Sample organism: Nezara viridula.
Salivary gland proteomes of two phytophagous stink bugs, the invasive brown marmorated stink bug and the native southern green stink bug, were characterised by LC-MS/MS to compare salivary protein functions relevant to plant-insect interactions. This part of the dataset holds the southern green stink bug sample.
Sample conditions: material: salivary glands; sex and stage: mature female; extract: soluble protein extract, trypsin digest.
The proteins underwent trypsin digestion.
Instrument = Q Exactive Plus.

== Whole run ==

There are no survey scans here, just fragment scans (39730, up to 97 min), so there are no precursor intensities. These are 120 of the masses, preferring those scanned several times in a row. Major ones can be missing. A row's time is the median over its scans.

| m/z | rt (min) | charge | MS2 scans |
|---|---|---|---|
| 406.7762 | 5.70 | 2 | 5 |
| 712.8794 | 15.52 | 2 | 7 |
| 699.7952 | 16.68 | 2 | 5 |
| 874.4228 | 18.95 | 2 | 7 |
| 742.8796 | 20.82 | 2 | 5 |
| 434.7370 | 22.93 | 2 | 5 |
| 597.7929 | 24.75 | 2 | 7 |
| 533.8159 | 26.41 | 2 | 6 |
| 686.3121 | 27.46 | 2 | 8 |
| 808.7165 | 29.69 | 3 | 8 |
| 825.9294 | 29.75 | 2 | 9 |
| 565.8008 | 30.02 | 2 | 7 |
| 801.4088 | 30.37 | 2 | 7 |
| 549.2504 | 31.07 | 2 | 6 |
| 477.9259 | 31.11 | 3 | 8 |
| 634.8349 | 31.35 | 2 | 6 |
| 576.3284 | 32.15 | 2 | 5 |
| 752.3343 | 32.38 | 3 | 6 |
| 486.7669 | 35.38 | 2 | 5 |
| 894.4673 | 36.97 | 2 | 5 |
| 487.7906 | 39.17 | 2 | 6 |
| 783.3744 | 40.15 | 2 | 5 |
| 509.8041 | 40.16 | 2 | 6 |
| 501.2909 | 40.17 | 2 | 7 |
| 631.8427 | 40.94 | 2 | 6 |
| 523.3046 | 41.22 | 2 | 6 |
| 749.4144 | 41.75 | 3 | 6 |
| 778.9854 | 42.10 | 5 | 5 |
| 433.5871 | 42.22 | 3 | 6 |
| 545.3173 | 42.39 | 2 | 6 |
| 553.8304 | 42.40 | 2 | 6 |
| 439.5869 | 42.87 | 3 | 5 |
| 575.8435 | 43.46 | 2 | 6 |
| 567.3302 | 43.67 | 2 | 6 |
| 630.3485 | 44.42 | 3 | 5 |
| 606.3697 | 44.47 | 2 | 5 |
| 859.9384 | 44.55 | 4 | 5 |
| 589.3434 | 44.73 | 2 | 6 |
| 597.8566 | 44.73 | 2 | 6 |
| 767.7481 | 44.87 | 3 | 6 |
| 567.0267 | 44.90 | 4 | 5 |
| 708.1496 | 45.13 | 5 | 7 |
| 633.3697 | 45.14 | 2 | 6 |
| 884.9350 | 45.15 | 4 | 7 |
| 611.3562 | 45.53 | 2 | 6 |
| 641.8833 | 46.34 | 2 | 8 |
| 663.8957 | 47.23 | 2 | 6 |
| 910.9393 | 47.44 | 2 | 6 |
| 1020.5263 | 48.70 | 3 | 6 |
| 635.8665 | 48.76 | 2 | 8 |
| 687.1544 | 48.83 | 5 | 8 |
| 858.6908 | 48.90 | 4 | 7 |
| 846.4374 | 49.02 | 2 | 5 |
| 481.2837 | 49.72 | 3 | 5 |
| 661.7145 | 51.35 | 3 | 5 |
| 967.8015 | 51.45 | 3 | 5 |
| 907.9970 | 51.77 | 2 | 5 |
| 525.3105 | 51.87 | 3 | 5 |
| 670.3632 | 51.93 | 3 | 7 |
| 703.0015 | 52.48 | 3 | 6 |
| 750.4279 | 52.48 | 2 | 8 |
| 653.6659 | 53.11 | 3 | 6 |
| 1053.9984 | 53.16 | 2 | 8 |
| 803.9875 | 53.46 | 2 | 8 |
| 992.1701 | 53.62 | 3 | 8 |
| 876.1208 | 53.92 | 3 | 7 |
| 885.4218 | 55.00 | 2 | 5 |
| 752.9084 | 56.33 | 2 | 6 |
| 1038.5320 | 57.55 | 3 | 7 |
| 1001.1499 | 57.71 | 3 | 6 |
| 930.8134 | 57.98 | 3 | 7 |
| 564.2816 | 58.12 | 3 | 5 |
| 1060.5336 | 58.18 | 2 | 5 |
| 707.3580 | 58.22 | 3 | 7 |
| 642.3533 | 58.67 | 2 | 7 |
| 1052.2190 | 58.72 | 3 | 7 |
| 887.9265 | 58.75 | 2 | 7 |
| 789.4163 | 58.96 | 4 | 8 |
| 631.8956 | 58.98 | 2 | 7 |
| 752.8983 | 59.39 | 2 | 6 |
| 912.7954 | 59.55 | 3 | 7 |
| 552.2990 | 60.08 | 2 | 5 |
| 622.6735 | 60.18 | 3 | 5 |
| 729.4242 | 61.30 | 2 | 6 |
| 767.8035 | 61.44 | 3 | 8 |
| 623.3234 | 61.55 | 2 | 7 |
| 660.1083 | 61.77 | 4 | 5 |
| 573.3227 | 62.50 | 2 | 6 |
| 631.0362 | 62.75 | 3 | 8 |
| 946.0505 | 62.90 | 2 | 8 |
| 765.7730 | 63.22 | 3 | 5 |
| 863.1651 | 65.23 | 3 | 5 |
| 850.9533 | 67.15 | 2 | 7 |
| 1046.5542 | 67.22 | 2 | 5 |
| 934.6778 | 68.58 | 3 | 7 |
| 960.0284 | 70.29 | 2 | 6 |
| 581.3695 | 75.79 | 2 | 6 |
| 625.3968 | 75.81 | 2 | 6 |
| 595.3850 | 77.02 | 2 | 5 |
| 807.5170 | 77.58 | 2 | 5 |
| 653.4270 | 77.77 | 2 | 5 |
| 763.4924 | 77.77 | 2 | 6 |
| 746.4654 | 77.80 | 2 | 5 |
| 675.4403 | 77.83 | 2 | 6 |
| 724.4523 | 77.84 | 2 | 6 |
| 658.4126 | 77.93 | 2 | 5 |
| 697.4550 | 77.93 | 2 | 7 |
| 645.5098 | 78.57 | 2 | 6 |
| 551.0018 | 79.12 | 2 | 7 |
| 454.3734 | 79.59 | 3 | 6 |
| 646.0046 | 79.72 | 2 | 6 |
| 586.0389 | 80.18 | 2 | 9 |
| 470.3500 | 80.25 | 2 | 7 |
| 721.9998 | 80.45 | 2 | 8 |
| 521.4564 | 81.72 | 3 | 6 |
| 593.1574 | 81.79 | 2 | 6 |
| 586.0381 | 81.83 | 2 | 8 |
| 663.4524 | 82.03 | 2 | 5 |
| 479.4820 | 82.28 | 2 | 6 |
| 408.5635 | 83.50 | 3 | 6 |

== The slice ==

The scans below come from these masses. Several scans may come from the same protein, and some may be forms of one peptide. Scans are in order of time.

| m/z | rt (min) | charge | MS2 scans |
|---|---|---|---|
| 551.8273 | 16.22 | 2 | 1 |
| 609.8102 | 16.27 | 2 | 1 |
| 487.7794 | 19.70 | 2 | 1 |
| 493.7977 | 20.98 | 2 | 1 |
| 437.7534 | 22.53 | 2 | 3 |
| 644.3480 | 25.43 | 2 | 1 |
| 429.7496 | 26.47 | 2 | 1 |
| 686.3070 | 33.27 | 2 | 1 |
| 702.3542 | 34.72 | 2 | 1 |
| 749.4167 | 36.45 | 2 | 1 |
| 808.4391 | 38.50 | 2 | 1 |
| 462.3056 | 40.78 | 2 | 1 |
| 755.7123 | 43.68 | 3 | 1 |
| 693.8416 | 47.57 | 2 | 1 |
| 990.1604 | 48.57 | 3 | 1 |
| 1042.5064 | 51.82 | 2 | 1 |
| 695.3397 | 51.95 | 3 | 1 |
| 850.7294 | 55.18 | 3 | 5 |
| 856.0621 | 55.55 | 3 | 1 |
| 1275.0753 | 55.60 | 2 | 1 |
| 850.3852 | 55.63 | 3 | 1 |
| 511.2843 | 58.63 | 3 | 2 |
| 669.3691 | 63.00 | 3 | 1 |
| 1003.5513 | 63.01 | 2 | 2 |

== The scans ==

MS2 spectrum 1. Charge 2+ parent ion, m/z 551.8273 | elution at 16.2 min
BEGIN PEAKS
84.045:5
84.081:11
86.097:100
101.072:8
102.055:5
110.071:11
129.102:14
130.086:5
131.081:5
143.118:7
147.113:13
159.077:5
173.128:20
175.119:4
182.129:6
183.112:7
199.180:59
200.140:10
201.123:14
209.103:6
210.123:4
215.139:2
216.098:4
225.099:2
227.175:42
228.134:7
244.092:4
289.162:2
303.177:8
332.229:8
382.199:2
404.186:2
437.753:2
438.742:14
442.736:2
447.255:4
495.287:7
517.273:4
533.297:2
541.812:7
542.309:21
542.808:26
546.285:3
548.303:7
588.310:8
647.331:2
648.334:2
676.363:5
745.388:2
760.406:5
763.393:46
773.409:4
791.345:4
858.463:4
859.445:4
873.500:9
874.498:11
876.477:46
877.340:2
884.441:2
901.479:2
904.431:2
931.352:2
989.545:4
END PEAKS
ID: LLISQTDGKK
Certainty: 0.99
Alternative assignments: none close
From: alanine transaminase (NEZAVI_LOCUS8323, A0A9P0HAM7)
Peaks accounted for:
Q-NH3 immonium 84.045
K-NH3 immonium 84.081
L/I immonium 86.097
Q immonium 101.072
y1-H2O 129.102
y1-NH3 130.086
y1 147.113
internal IS-CO 173.128
internal IS-H2O 183.112
a2 199.180
internal IS 201.123
internal SQ 216.098
b2 227.175
y3 332.229
y7++ 382.199
y8++ 438.742
y4 447.255
y9++ 495.287
y5 548.303
y6 676.363
y7-H2O 745.388
y7 763.393
y8-H2O 858.463
y8-NH3 859.445
y8 876.477

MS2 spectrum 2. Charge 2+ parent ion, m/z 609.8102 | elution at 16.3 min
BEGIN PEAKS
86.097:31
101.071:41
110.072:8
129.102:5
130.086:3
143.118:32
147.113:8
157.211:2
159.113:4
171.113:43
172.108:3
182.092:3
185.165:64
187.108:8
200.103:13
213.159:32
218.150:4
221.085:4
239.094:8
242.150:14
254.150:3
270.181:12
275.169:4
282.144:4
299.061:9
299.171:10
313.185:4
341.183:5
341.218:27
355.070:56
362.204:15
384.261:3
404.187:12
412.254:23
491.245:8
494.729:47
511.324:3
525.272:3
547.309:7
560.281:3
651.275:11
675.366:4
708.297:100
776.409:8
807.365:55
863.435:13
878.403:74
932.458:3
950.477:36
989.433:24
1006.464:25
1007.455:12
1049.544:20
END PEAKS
ID: VLQAVGC(cam)ESGAK
Certainty: 0.99
Alternative assignments: none close
From: Maestro heat-like repeat-containing protein family member 1 (NEZAVI_LOCUS267, A0A9P0DVK3)
Peaks accounted for:
L/I immonium 86.097
Q immonium 101.071
y1-H2O 129.102
y1-NH3 130.086
y1 147.113
internal QA-CO 172.108
a2 185.165
internal QA 200.103
b2 213.159
y2 218.150
internal LQ 242.150
y3 275.169
internal QAV 299.171
internal LQA 313.185
b3 341.218
y4 362.204
a4 384.261
y8++ 404.187
b4 412.254
y5 491.245
y10-H2O++ 494.729
b5 511.324
y11++ 560.281
y6 651.275
y7 708.297
y8 807.365
y9 878.403
y10-NH3 989.433
y10 1006.464
Likely interfering peptide: AVVSSTQSEIAK/2 at m/z 610.33, with b2 171.113, b3 270.181, y5 547.309, y6 675.366, y7 776.409, y9 950.477, y10 1049.544

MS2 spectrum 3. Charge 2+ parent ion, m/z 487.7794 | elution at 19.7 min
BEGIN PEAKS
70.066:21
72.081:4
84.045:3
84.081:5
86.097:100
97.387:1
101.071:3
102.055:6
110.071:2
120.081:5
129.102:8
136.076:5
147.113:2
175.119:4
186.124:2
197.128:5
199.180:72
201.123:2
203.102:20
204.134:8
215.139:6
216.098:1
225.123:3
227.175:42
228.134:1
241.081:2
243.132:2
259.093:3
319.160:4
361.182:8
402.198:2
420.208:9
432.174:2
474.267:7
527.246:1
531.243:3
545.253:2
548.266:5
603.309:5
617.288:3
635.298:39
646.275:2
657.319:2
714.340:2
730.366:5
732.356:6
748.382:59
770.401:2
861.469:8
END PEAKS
Relative to scan 1, this peptide measures about 128.10 Da lighter. Recurring here: scan 1's b2 and y1. Shifted by that mass: that scan's y3 to 204.134 (y2 here), y4 to 319.160 (y3 here), y5 to 420.208 (y4 here), y6 to 548.266 (y5 here), y7 to 635.298 (y6 here).
ID: LLISQTDGK
Certainty: 0.99
Alternative assignments: none close
From: alanine transaminase (NEZAVI_LOCUS8323, A0A9P0HAM7)
Peaks accounted for:
Q-NH3 immonium 84.045
K-NH3 immonium 84.081
L/I immonium 86.097
Q immonium 101.071
y1-H2O 129.102
y1 147.113
y2-H2O 186.124
a2 199.180
internal IS 201.123
y2 204.134
internal SQ 216.098
b2 227.175
y3 319.160
y4-H2O 402.198
y4 420.208
internal SQTD 432.174
y5-NH3 531.243
y5 548.266
y6-H2O 617.288
y6 635.298
y7-H2O 730.366
y7 748.382
y8 861.469

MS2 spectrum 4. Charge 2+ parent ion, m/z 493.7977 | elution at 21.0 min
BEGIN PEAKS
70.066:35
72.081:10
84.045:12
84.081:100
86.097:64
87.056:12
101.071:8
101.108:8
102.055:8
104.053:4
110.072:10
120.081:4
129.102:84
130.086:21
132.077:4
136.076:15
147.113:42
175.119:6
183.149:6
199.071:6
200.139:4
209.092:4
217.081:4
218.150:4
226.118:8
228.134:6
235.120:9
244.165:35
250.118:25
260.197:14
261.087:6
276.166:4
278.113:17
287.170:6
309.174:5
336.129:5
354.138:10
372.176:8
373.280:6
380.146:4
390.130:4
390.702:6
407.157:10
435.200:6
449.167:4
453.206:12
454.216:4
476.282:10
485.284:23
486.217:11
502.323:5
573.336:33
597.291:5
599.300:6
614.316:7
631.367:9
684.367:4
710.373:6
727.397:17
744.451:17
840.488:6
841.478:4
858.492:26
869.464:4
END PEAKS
ID: KNIEEIIK
Certainty: 0.99
Alternative assignments: none close
From: alanine transaminase (NEZAVI_LOCUS8323, A0A9P0HAM7)
Peaks accounted for:
E-H2O immonium 84.045
K-NH3 immonium 84.081
L/I immonium 86.097
N immonium 87.056
a1 101.108
E immonium 102.055
y1-H2O 129.102
y1-NH3 130.086
y1 147.113
b2-NH3 226.118
y2 260.197
internal IEE 372.176
y3 373.280
prec-NH3++ 485.284
internal NIEE 486.217
y4 502.323
b5-NH3 597.291
b5 614.316
y5 631.367
b6-NH3 710.373
b6 727.397
y6 744.451
b7 840.488
y7 858.492
Likely interfering peptide: ESHVPINQPSLTR/3 at m/z 493.26, with y1 175.119, b2 217.081, y2 276.166, b3 354.138, b4 453.206, y4 476.282, y5 573.336

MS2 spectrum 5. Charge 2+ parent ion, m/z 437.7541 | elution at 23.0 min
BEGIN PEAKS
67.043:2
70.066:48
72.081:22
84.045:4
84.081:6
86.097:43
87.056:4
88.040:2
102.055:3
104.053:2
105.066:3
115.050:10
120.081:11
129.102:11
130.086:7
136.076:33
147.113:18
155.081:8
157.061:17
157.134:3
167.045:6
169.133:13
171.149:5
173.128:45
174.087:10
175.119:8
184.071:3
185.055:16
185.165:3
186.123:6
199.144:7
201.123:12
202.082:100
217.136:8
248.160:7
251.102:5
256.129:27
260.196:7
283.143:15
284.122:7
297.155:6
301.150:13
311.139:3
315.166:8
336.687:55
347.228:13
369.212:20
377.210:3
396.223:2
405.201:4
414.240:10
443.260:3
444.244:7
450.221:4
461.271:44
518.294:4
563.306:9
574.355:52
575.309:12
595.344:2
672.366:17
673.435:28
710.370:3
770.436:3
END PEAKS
ID: SNVLNSLK
Certainty: 0.99
Alternative assignments: none close
From: alanine transaminase (NEZAVI_LOCUS8323, A0A9P0HAM7)
Peaks accounted for:
V immonium 72.081
K-NH3 immonium 84.081
L/I immonium 86.097
N immonium 87.056
y1-H2O 129.102
y1-NH3 130.086
y1 147.113
internal SL-CO 173.128
a2 174.087
b2-H2O 184.071
b2-NH3 185.055
internal SL 201.123
b2 202.082
y2 260.196
b3-H2O 283.143
b3-NH3 284.122
internal LNS-H2O 297.155
b3 301.150
internal LNS 315.166
y3 347.228
b4-H2O 396.223
y4-H2O 443.260
y4-NH3 444.244
y4 461.271
y5 574.355
y7-NH3 770.436

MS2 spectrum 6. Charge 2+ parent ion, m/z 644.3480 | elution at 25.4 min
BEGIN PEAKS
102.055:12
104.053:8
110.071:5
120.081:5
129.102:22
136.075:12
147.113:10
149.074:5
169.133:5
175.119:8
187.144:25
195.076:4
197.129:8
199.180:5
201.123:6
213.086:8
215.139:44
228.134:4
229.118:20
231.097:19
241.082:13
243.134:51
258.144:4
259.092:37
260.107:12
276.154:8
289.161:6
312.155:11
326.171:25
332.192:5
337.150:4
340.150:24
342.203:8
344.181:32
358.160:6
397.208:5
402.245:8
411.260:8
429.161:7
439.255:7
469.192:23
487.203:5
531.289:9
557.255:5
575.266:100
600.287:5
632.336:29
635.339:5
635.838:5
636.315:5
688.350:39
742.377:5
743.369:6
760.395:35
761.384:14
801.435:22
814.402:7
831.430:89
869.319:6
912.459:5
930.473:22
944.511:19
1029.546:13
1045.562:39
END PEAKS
ID: LETIAQTELNR
Certainty: 0.99
Alternative assignments: none close
From: Maestro heat-like repeat-containing protein family member 1 (NEZAVI_LOCUS267, A0A9P0DVK3)
Peaks accounted for:
E immonium 102.055
y1 175.119
internal ET-H2O 213.086
a2 215.139
internal LN 228.134
internal ET 231.097
b2 243.134
y2 289.161
b3-H2O 326.171
b3 344.181
y3 402.245
b4-H2O 439.255
y4 531.289
y5 632.336
prec-H2O++ 635.339
prec-NH3++ 635.838
y6-H2O 742.377
y6-NH3 743.369
y6 760.395
y7-NH3 814.402
y7 831.430
y8 944.511
y9 1045.562

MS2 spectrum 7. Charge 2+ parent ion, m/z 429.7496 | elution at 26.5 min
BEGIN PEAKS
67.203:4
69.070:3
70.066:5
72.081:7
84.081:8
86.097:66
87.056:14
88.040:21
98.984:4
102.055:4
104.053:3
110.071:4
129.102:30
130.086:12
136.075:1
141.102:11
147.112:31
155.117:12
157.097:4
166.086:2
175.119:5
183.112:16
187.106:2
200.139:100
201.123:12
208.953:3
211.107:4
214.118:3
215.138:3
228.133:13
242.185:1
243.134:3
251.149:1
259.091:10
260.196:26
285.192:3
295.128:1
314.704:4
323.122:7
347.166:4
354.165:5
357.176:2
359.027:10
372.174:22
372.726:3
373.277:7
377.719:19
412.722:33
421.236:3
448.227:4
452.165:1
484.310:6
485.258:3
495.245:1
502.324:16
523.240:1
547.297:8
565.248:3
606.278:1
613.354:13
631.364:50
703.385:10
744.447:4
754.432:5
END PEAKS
Relative to scan 4, this peptide measures about 128.10 Da lighter. Recurring here: that scan's y1, y2, y3, y4, y5 and y6.
ID: NIEEIIK
Certainty: 0.99
Alternative assignments: none close
From: alanine transaminase (NEZAVI_LOCUS8323, A0A9P0HAM7)
Peaks accounted for:
K-NH3 immonium 84.081
L/I immonium 86.097
a1 87.056
E immonium 102.055
y1-H2O 129.102
y1-NH3 130.086
y1 147.112
a2 200.139
b2-NH3 211.107
internal IE-CO 215.138
b2 228.133
y2-H2O 242.185
internal IE 243.134
internal EE 259.091
y2 260.196
internal IEE-H2O 354.165
b3 357.176
internal IEE 372.174
y6++ 372.726
y3 373.277
prec-NH3++ 421.236
y4-H2O 484.310
internal IEEI 485.258
y4 502.324
y5-H2O 613.354
y5 631.364
y6 744.447

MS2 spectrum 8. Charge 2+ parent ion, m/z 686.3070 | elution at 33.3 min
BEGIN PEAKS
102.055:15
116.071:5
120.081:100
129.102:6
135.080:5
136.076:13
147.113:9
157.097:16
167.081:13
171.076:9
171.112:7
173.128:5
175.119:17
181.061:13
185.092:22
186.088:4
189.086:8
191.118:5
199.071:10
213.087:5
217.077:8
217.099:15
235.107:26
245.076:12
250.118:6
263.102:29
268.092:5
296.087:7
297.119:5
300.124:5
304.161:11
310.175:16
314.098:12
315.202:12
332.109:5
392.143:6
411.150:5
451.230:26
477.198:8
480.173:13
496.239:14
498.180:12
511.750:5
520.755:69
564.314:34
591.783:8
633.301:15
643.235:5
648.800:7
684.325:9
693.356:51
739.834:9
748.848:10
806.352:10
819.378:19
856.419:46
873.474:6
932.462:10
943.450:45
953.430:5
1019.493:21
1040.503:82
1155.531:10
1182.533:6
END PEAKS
ID: ESDPSYELFER
Certainty: 0.99
Alternative assignments: none close
From: alanine transaminase (NEZAVI_LOCUS8323, A0A9P0HAM7)
Peaks accounted for:
a1 102.055
F immonium 120.081
Y immonium 136.076
internal PS-CO 157.097
internal PS-H2O 167.081
y1 175.119
internal PS 185.092
a2 189.086
b2-H2O 199.071
internal DP 213.087
y2 304.161
b3-H2O 314.098
b3 332.109
b4-H2O 411.150
y3 451.230
internal PSYE 477.198
b5-H2O 498.180
y8-H2O++ 511.750
y8++ 520.755
y4 564.314
y5 693.356
y6 856.419
y7 943.450
y8 1040.503
y9 1155.531

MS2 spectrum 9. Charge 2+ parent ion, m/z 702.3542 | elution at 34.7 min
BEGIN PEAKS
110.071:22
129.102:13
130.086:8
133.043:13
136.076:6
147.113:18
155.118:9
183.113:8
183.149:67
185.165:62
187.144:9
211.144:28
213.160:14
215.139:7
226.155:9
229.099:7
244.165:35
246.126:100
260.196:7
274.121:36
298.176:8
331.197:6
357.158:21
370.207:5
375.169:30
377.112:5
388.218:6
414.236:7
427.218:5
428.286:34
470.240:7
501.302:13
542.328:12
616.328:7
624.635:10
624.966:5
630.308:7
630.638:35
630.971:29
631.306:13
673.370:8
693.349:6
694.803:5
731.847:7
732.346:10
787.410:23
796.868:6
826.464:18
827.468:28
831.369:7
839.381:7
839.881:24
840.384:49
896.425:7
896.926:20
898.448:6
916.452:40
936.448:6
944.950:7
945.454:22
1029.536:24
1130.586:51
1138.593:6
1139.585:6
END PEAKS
ID: C(cam)LTLENMNPAIK
Certainty: 0.99
Alternative assignments: none close
From: alanine transaminase (NEZAVI_LOCUS8323, A0A9P0HAM7)
Peaks accounted for:
y1-H2O 129.102
y1-NH3 130.086
a1 133.043
y1 147.113
a2 246.126
y2 260.196
b2 274.121
b3-H2O 357.158
b3 375.169
y4 428.286
b4-H2O 470.240
y5 542.328
y6 673.370
prec-H2O++ 693.349
y7 787.410
y8-H2O 898.448
y8 916.452
y9 1029.536
y10 1130.586

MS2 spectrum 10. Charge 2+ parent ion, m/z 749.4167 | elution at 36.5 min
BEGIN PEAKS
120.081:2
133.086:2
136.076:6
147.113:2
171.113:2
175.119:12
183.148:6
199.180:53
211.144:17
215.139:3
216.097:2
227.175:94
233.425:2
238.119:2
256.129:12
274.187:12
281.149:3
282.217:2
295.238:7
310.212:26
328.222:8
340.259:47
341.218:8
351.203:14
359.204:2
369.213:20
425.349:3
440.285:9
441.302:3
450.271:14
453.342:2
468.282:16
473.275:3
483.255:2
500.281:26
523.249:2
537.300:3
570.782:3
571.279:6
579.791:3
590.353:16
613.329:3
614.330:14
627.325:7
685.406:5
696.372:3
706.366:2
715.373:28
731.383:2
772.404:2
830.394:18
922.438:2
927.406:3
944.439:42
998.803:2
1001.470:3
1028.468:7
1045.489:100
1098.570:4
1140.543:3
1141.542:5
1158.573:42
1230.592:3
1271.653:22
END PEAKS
ID: LLLLTNDTNPEVR
Certainty: 0.99
Alternative assignments: none close
From: Maestro heat-like repeat-containing protein family member 1 (NEZAVI_LOCUS267, A0A9P0DVK3)
Peaks accounted for:
y1 175.119
a2 199.180
internal LT 215.139
internal TN 216.097
b2 227.175
y2 274.187
internal LLT-H2O 310.212
internal LLT 328.222
b3 340.259
a4 425.349
b4 453.342
y4-NH3 483.255
y4 500.281
y9++ 523.249
y10-H2O++ 570.782
y10-NH3++ 571.279
y10++ 579.791
y5 614.330
y11-H2O++ 627.325
y6 715.373
y7 830.394
y8-NH3 927.406
y8 944.439
y9-NH3 1028.468
y9 1045.489
y10-NH3 1141.542
y10 1158.573
y11 1271.653

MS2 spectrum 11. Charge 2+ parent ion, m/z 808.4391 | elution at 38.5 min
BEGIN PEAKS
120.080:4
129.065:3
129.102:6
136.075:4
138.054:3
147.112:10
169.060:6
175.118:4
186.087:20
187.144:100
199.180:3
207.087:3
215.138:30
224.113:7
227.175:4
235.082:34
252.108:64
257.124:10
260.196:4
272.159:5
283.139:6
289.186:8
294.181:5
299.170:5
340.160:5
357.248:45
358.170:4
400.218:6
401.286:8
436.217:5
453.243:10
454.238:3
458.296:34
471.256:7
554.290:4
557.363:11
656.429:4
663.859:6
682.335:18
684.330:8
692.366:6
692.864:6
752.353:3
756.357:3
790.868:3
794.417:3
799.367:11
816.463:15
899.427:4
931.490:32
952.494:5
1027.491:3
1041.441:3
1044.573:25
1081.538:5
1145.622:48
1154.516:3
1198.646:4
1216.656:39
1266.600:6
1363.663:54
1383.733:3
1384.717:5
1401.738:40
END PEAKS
ID: TIGQATLDC(cam)VVTPLK
Certainty: 0.99
Alternative assignments: none close
From: alanine transaminase (NEZAVI_LOCUS8323, A0A9P0HAM7)
Peaks accounted for:
y1-H2O 129.102
y1 147.112
internal GQ 186.087
a2 187.144
b2 215.138
internal GQA 257.124
y2 260.196
b3 272.159
internal IGQ 299.170
y3 357.248
internal GQAT 358.170
b4 400.218
b5-H2O 453.243
y4 458.296
b5 471.256
b6-H2O 554.290
y5 557.363
y6 656.429
y12-H2O++ 663.859
y13-H2O++ 692.366
y13-NH3++ 692.864
y7 816.463
y8 931.490
y9 1044.573
y10 1145.622
y11-H2O 1198.646
y11 1216.656
y13-H2O 1383.733
y13-NH3 1384.717
y13 1401.738

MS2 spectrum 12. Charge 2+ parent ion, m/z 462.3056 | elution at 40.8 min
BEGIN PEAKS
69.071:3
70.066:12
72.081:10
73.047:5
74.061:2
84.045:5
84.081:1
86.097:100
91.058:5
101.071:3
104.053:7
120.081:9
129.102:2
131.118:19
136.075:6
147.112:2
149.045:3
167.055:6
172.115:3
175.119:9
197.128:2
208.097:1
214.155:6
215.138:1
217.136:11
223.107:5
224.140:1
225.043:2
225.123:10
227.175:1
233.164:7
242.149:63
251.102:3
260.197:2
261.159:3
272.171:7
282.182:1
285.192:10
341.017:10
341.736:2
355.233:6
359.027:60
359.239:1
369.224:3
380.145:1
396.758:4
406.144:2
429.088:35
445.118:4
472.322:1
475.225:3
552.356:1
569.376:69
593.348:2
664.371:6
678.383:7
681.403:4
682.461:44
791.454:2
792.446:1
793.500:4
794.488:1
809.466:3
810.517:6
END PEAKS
ID: IQLPLALR
Certainty: 0.99
Alternative assignments: none close
From: Maestro heat-like repeat-containing protein family member 1 (NEZAVI_LOCUS267, A0A9P0DVK3)
Peaks accounted for:
P immonium 70.066
Q-NH3 immonium 84.045
L/I immonium 86.097
Q immonium 101.071
y1 175.119
a2 214.155
b2-H2O 224.140
b2-NH3 225.123
b2 242.149
internal PLA 282.182
y5++ 285.192
y6++ 341.736
b3 355.233
y3 359.239
y4 472.322
y5 569.376
y6 682.461
y7 810.517

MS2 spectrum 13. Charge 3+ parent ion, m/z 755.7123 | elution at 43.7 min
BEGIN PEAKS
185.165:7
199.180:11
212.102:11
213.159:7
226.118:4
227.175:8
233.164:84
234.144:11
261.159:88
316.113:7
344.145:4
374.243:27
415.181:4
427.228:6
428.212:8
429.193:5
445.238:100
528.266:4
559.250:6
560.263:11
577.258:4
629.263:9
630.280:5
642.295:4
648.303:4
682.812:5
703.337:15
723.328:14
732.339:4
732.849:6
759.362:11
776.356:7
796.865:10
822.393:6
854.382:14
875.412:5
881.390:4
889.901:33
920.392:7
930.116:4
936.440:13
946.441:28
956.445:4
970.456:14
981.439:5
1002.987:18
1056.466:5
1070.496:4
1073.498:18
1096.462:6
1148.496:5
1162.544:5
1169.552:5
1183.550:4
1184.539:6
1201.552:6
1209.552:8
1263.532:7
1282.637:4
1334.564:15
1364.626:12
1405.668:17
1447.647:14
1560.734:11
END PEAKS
ID: LFILADEVYQHNVYDPNSK
Certainty: 0.99
Alternative assignments: none close
From: alanine transaminase (NEZAVI_LOCUS8323, A0A9P0HAM7)
Peaks accounted for:
internal IL-CO 199.180
internal PN 212.102
internal IL 227.175
a2 233.164
y2 234.144
b2 261.159
internal ADE 316.113
internal DEV 344.145
b3 374.243
internal ADEV 415.181
y4-H2O 427.228
y4-NH3 428.212
internal LADE 429.193
y4 445.238
y5 560.263
y11++ 682.812
y6 723.328
y13++ 796.865
y7 822.393
y14++ 854.382
y15-NH3++ 881.390
y15++ 889.901
y8 936.440
y16++ 946.441
y17++ 1002.987
y9-NH3 1056.466
y9 1073.498
y10-H2O 1183.550
y10-NH3 1184.539
y10 1201.552
y11 1364.626

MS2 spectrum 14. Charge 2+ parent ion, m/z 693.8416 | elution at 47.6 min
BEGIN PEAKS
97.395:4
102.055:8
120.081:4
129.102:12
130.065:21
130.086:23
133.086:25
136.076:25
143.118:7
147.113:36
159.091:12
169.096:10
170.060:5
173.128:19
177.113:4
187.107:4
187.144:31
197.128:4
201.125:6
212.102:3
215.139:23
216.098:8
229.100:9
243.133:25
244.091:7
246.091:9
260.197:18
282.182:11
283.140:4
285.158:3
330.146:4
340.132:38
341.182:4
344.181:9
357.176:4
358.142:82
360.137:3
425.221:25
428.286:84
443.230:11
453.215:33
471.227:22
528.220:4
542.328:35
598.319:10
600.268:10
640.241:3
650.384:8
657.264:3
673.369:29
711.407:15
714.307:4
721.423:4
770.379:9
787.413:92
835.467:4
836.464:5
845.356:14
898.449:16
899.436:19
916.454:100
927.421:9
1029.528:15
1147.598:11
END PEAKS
Relative to scan 9, this peptide measures about 17.03 Da lighter. Recurring here: scan 9's y1, y2, y4, y5, y6, y7, y8 and y9. Moved by the same mass: scan 9's b3 to 358.142.
ID: C(pyrocam)LTLENMNPAIK
Certainty: 0.70
Alternative assignments: none of these, 0.30
From: alanine transaminase (NEZAVI_LOCUS8323, A0A9P0HAM7), if the peptide is right
Peaks accounted for:
E immonium 102.055
y1-H2O 129.102
y1-NH3 130.086
y1 147.113
internal PA 169.096
internal LT-CO 187.144
internal LT-H2O 197.128
internal NP 212.102
internal LT 215.139
internal EN-CO 216.098
a2 229.100
internal LE 243.133
internal EN 244.091
internal NM 246.091
y2 260.197
internal PAI 282.182
internal NPA 283.140
a3 330.146
b3-H2O 340.132
internal TLE 344.181
internal LEN 357.176
b3 358.142
y4 428.286
a4 443.230
b4-H2O 453.215
b4 471.227
y5 542.328
b5 600.268
y6 673.369
b6 714.307
y7-NH3 770.379
y7 787.413
b7 845.356
y8-H2O 898.449
y8 916.454
y9 1029.528

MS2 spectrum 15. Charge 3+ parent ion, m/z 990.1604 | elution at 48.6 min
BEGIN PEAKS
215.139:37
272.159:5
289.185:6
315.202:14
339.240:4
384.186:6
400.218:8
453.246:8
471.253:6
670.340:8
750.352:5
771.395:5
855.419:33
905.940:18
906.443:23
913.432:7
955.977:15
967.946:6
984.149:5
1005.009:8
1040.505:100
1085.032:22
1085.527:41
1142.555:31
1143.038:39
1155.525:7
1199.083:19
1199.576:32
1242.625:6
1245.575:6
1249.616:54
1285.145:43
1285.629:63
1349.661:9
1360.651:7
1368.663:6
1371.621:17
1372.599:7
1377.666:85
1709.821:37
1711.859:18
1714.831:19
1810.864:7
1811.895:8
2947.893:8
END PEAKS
Against scan 11, the neutral mass is about 1352.60 Da heavier. Shared peaks include scan 11's b2, b3, b4 and b5. Moved by the same mass: that scan's y3 to 1709.821 (y14 here), y4 to 1810.864 (y15 here).
ID: TIGQATLDC(cam)VVTPLKESDPSYELFER
Certainty: 0.99
Alternative assignments: none close
From: alanine transaminase (NEZAVI_LOCUS8323, A0A9P0HAM7)
Peaks accounted for:
b2 215.139
b3 272.159
internal PLK 339.240
b4 400.218
b5-H2O 453.246
b5 471.253
internal PLKESD 670.340
y12++ 750.352
y14++ 855.419
y15++ 905.940
y15++ isotope 906.443
b18-H2O++ 955.977
prec-H2O+++ 984.149
y17++ 1005.009
y8 1040.505
y18++ 1085.032
y18++ isotope 1085.527
y19++ 1142.555
y9 1155.525
y20++ 1199.083
y20++ isotope 1199.576
y21++ 1249.616
y22++ 1285.145
y24-H2O++ 1368.663
y11 1371.621
y24++ 1377.666
y14 1709.821
y15 1810.864

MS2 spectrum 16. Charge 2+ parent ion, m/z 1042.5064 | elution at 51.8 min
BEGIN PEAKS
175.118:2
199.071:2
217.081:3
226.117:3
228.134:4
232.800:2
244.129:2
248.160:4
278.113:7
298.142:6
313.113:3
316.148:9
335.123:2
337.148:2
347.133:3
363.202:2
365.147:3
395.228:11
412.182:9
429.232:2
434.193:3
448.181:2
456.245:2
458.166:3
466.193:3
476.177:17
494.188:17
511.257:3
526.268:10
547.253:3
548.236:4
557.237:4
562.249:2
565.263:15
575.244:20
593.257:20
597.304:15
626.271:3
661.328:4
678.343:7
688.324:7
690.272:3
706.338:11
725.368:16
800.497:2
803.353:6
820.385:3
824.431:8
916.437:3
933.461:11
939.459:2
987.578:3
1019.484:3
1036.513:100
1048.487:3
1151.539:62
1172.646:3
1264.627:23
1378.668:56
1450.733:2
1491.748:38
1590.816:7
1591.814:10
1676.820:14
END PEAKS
ID: GGYSEVINLDPDVQAMFTK
Certainty: 0.99
Alternative assignments: none close
From: alanine transaminase (NEZAVI_LOCUS8323, A0A9P0HAM7)
Peaks accounted for:
internal SE-H2O 199.071
internal SE 217.081
internal IN 228.134
y2 248.160
b3 278.113
internal SEV-H2O 298.142
internal SEV 316.148
a4 337.148
b4-H2O 347.133
b4 365.147
y3 395.228
internal SEVI 429.232
internal EVIN 456.245
a5 466.193
b5-H2O 476.177
b5 494.188
y4 526.268
a6 565.263
b6-H2O 575.244
b6 593.257
y5 597.304
a7 678.343
b7-H2O 688.324
b7 706.338
y6 725.368
b8-NH3 803.353
b8 820.385
y7 824.431
b9-NH3 916.437
b9 933.461
y8 939.459
y9-NH3 1019.484
y9 1036.513
b10 1048.487
y10 1151.539
y11 1264.627
y12 1378.668
y13 1491.748
y14 1590.816
y14 isotope 1591.814

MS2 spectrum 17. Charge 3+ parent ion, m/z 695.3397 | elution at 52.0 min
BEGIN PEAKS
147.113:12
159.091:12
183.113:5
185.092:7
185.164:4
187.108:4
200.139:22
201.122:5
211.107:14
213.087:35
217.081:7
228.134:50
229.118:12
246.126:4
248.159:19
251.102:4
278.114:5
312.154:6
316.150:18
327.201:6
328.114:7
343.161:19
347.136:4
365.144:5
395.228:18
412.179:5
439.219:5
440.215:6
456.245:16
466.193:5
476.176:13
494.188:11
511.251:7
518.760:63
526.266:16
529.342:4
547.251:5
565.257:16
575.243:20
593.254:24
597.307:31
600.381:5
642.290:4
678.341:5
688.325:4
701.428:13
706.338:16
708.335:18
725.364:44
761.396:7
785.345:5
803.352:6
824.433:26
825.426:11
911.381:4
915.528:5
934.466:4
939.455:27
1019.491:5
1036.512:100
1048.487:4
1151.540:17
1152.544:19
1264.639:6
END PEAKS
Same neutral mass as scan 16, at another charge and at about the same time. Shared peaks include scan 16's y3, y4, y5, y6, y7, y8, y9 and y10.
ID: GGYSEVINLDPDVQAMFTK
Certainty: 0.99
Alternative assignments: none close
From: alanine transaminase (NEZAVI_LOCUS8323, A0A9P0HAM7)
Peaks accounted for:
y1 147.113
internal DP-CO 185.092
internal IN-CO 200.139
internal EV-CO 201.122
internal EV-H2O 211.107
internal DP 213.087
internal SE 217.081
internal IN 228.134
internal EV 229.118
y2 248.159
internal YS 251.102
b3 278.114
internal PDV 312.154
internal SEV 316.150
internal VIN 327.201
internal DPD 328.114
internal NLD 343.161
b4-H2O 347.136
b4 365.144
y3 395.228
internal NLDP 440.215
internal EVIN 456.245
a5 466.193
b5-H2O 476.176
b5 494.188
internal PDVQA 511.251
y9++ 518.760
y4 526.266
a6 565.257
b6-H2O 575.243
b6 593.254
y5 597.307
internal PDVQAM 642.290
a7 678.341
b7-H2O 688.325
b7 706.338
y6-NH3 708.335
y6 725.364
b8-NH3 803.352
y7 824.433
y8 939.455
y9-NH3 1019.491
y9 1036.512
b10 1048.487
y10 1151.540
y10 isotope 1152.544
Likely interfering peptide: YDKPEYDWADVTAQLLR/3 at m/z 695.01, with y4 529.342, y5 600.381, y6 701.428, b7 911.381, y8 915.528

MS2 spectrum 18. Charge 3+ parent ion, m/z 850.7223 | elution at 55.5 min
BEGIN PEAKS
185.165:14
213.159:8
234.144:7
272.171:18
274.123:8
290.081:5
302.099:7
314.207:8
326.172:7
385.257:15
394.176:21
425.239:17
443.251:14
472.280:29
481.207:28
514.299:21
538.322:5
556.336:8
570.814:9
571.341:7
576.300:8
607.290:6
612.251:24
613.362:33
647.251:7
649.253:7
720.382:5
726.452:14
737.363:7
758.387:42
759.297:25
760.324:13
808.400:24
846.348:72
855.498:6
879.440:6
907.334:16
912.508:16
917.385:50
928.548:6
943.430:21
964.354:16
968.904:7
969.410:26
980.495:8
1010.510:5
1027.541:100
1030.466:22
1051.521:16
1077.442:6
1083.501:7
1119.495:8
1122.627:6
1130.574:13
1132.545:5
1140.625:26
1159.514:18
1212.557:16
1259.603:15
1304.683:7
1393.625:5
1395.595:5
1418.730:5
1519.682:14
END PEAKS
ID: VLTELGPPYC(cam)EMELASFMSC(cam)SK isolated at M+1
Certainty: 0.99
Alternative assignments: none close
From: alanine transaminase (NEZAVI_LOCUS8323, A0A9P0HAM7)
Peaks accounted for:
a2 185.165
b2 213.159
y2 234.144
b3 314.207
y3 394.176
b4-H2O 425.239
b4 443.251
y4 481.207
b5-H2O 538.322
b5 556.336
y5 612.251
b6 613.362
internal PPYC(cam)E 647.251
y7 846.348
y8 917.385
y16++ 968.904
y16++ isotope 969.410
y9 1030.466
y10 1159.514
b11 1259.603
b13 1519.682

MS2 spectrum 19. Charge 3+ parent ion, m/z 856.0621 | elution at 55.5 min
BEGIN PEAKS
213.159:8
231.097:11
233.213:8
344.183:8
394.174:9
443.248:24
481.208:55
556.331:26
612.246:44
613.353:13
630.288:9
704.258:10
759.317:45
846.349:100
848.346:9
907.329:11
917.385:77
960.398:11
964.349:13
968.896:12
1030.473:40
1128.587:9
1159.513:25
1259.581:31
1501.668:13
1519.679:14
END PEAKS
ID: VLTELGPPYC(cam)EM(ox)ELASFMSC(cam)SK isolated at M+1
Certainty: 0.90
Alternative assignments: none close
From: alanine transaminase (NEZAVI_LOCUS8323, A0A9P0HAM7)
Peaks accounted for:
b2 213.159
internal TE 231.097
internal LTE 344.183
y3 394.174
b4 443.248
y4 481.208
b5 556.331
y5 612.246
b6 613.353
y6 759.317
y7 846.349
y8 917.385
y9 1030.473
y10 1159.513
b11 1259.581

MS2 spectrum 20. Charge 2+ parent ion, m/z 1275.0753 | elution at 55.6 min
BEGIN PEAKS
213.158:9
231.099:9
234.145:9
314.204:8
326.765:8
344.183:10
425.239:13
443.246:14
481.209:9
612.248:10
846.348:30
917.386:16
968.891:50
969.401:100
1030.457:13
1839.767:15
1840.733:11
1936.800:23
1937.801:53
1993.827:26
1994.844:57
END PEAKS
ID: VLTELGPPYC(cam)EMELASFMSC(cam)SK
Certainty: 0.99
Alternative assignments: none close
From: alanine transaminase (NEZAVI_LOCUS8323, A0A9P0HAM7)
Peaks accounted for:
b2 213.158
internal TE 231.099
y2 234.145
b3 314.204
internal LTE 344.183
b4-H2O 425.239
b4 443.246
y4 481.209
y5 612.248
y7 846.348
y8 917.386
y16++ 968.891
y16++ isotope 969.401
y9 1030.457
y15 1839.767
y16 1936.800
y17 1993.827
y17 isotope 1994.844

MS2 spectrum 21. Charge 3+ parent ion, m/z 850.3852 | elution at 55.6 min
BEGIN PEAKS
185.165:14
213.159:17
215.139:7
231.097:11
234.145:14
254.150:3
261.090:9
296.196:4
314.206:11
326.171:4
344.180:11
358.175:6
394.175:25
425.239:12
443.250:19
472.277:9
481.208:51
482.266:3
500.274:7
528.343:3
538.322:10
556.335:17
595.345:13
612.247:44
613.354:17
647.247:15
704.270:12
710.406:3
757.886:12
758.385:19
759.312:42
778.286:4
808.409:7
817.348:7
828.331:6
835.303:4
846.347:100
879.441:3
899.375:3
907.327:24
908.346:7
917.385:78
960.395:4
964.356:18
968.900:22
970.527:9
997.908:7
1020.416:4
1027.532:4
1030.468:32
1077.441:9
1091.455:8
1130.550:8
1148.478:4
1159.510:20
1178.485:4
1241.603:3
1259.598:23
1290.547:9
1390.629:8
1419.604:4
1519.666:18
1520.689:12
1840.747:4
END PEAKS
The same neutral mass as scan 20, at another charge and at about the same time. Shared peaks include scan 20's b4, y2, y4, y5, y7, y8, y9 and y16++.
ID: VLTELGPPYC(cam)EMELASFMSC(cam)SK
Certainty: 0.99
Alternative assignments: none close
From: alanine transaminase (NEZAVI_LOCUS8323, A0A9P0HAM7)
Peaks accounted for:
a2 185.165
b2 213.159
internal LT 215.139
internal TE 231.097
y2 234.145
internal EM 261.090
b3-H2O 296.196
b3 314.206
internal LTE-H2O 326.171
internal LTE 344.180
internal PPY 358.175
y3 394.175
b4-H2O 425.239
b4 443.250
y4 481.208
b5-H2O 538.322
b5 556.335
b6-H2O 595.345
y5 612.247
b6 613.354
internal PPYC(cam)E 647.247
b7 710.406
y6 759.312
internal PPYC(cam)EM 778.286
y7-H2O 828.331
y7 846.347
y8-H2O 899.375
y8 917.385
y16-NH3++ 960.395
y16++ 968.900
b9 970.527
y9 1030.468
b10 1130.550
y10 1159.510
b11 1259.598
y11 1290.547
b12 1390.629
y12 1419.604
b13 1519.666

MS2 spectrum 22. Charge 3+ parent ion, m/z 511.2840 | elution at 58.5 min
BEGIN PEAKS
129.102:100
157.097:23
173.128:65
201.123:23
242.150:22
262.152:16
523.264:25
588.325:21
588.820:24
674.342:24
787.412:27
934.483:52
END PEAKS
ID: GVSILQFLQHFSR
Certainty: 0.99
Alternative assignments: none close
From: Maestro heat-like repeat-containing protein family member 1 (NEZAVI_LOCUS267, A0A9P0DVK3)
Peaks accounted for:
a2 129.102
b2 157.097
internal SI-CO 173.128
internal SI 201.123
internal LQ 242.150
y2 262.152
y8-NH3++ 523.264
y9++ 588.325
y5 674.342
y6 787.412
y7 934.483

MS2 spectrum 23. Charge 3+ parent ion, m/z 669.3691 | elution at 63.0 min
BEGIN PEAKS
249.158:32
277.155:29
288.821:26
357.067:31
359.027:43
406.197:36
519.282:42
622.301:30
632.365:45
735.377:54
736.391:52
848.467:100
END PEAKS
ID: LYEIIPAMNILLSDSSVK
Certainty: 0.90
Alternative assignments: none close
From: Maestro heat-like repeat-containing protein family member 1 (NEZAVI_LOCUS267, A0A9P0DVK3)
Peaks accounted for:
a2 249.158
b2 277.155
b3 406.197
b4 519.282
y6 622.301
b5 632.365
y7 735.377
y8 848.467

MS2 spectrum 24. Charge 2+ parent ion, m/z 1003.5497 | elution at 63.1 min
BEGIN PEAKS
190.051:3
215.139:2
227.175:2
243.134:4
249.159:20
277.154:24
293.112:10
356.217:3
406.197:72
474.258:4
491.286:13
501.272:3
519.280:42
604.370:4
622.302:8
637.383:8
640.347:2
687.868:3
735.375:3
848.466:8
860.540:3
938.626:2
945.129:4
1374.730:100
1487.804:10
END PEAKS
The same neutral mass as scan 23, at another charge and at about the same time. The peaks in common include scan 23's b2, b3, b4, y6, y7 and y8.
ID: LYEIIPAMNILLSDSSVK
Certainty: 0.90
Alternative assignments: none close
From: Maestro heat-like repeat-containing protein family member 1 (NEZAVI_LOCUS267, A0A9P0DVK3)
Peaks accounted for:
internal EI-CO 215.139
internal II 227.175
internal EI 243.134
a2 249.159
b2 277.154
internal YE 293.112
internal EII 356.217
b3 406.197
a4 491.286
b4-H2O 501.272
b4 519.280
y6 622.302
internal PAMNIL 640.347
y13++ 687.868
y7 735.375
y8 848.466
y13 1374.730
y14 1487.804

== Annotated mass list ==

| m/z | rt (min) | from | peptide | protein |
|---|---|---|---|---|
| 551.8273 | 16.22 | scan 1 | LLISQTDGKK | alanine transaminase (A0A9P0HAM7) |
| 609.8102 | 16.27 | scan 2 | VLQAVGC(cam)ESGAK | Maestro heat-like repeat-containing protein family member 1 (A0A9P0DVK3) |
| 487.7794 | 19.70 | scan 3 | LLISQTDGK | alanine transaminase (A0A9P0HAM7) |
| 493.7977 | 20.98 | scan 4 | KNIEEIIK | alanine transaminase (A0A9P0HAM7) |
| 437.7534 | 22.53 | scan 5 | SNVLNSLK | alanine transaminase (A0A9P0HAM7) |
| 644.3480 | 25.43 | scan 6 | LETIAQTELNR | Maestro heat-like repeat-containing protein family member 1 (A0A9P0DVK3) |
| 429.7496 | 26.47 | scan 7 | NIEEIIK | alanine transaminase (A0A9P0HAM7) |
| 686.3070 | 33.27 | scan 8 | ESDPSYELFER | alanine transaminase (A0A9P0HAM7) |
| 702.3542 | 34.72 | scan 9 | C(cam)LTLENMNPAIK | alanine transaminase (A0A9P0HAM7) |
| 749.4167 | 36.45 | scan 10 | LLLLTNDTNPEVR | Maestro heat-like repeat-containing protein family member 1 (A0A9P0DVK3) |
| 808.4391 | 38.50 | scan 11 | TIGQATLDC(cam)VVTPLK | alanine transaminase (A0A9P0HAM7) |
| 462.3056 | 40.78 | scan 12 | IQLPLALR | Maestro heat-like repeat-containing protein family member 1 (A0A9P0DVK3) |
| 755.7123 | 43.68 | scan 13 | LFILADEVYQHNVYDPNSK | alanine transaminase (A0A9P0HAM7) |
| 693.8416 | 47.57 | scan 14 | C(pyrocam)LTLENMNPAIK (uncertain) | alanine transaminase (A0A9P0HAM7), if the peptide is right |
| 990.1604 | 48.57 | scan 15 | TIGQATLDC(cam)VVTPLKESDPSYELFER | alanine transaminase (A0A9P0HAM7) |
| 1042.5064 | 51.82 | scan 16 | GGYSEVINLDPDVQAMFTK | alanine transaminase (A0A9P0HAM7) |
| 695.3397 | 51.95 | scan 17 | GGYSEVINLDPDVQAMFTK | alanine transaminase (A0A9P0HAM7) |
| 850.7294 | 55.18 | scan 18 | VLTELGPPYC(cam)EMELASFMSC(cam)SK isolated at M+1 | alanine transaminase (A0A9P0HAM7) |
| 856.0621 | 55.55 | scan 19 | VLTELGPPYC(cam)EM(ox)ELASFMSC(cam)SK isolated at M+1 | alanine transaminase (A0A9P0HAM7) |
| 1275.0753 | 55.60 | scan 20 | VLTELGPPYC(cam)EMELASFMSC(cam)SK | alanine transaminase (A0A9P0HAM7) |
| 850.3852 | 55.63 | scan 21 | VLTELGPPYC(cam)EMELASFMSC(cam)SK | alanine transaminase (A0A9P0HAM7) |
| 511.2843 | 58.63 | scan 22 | GVSILQFLQHFSR | Maestro heat-like repeat-containing protein family member 1 (A0A9P0DVK3) |
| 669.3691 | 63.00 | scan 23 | LYEIIPAMNILLSDSSVK | Maestro heat-like repeat-containing protein family member 1 (A0A9P0DVK3) |
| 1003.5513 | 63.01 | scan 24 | LYEIIPAMNILLSDSSVK | Maestro heat-like repeat-containing protein family member 1 (A0A9P0DVK3) |

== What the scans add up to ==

- Scans 1, 3, 4, 5, 7, 8, 9, 11, 13, 15, 16, 17, 18, 19, 20 and 21: 12 peptides of alanine transaminase (NEZAVI_LOCUS8323, A0A9P0HAM7). These scans cover residues 47-58, 86-95, 169-176, 183-201, 208-229, 239-257, 267-292 and 295-302 of its 382 residues. Scan 14 may belong here too.
- Scans 2, 6, 10, 12, 22, 23 and 24: 6 peptides of Maestro heat-like repeat-containing protein family member 1 (NEZAVI_LOCUS267, A0A9P0DVK3). These scans cover residues 387-404, 549-561, 694-704, 1230-1241, 1400-1407 and 1568-1580 of its 1593 residues.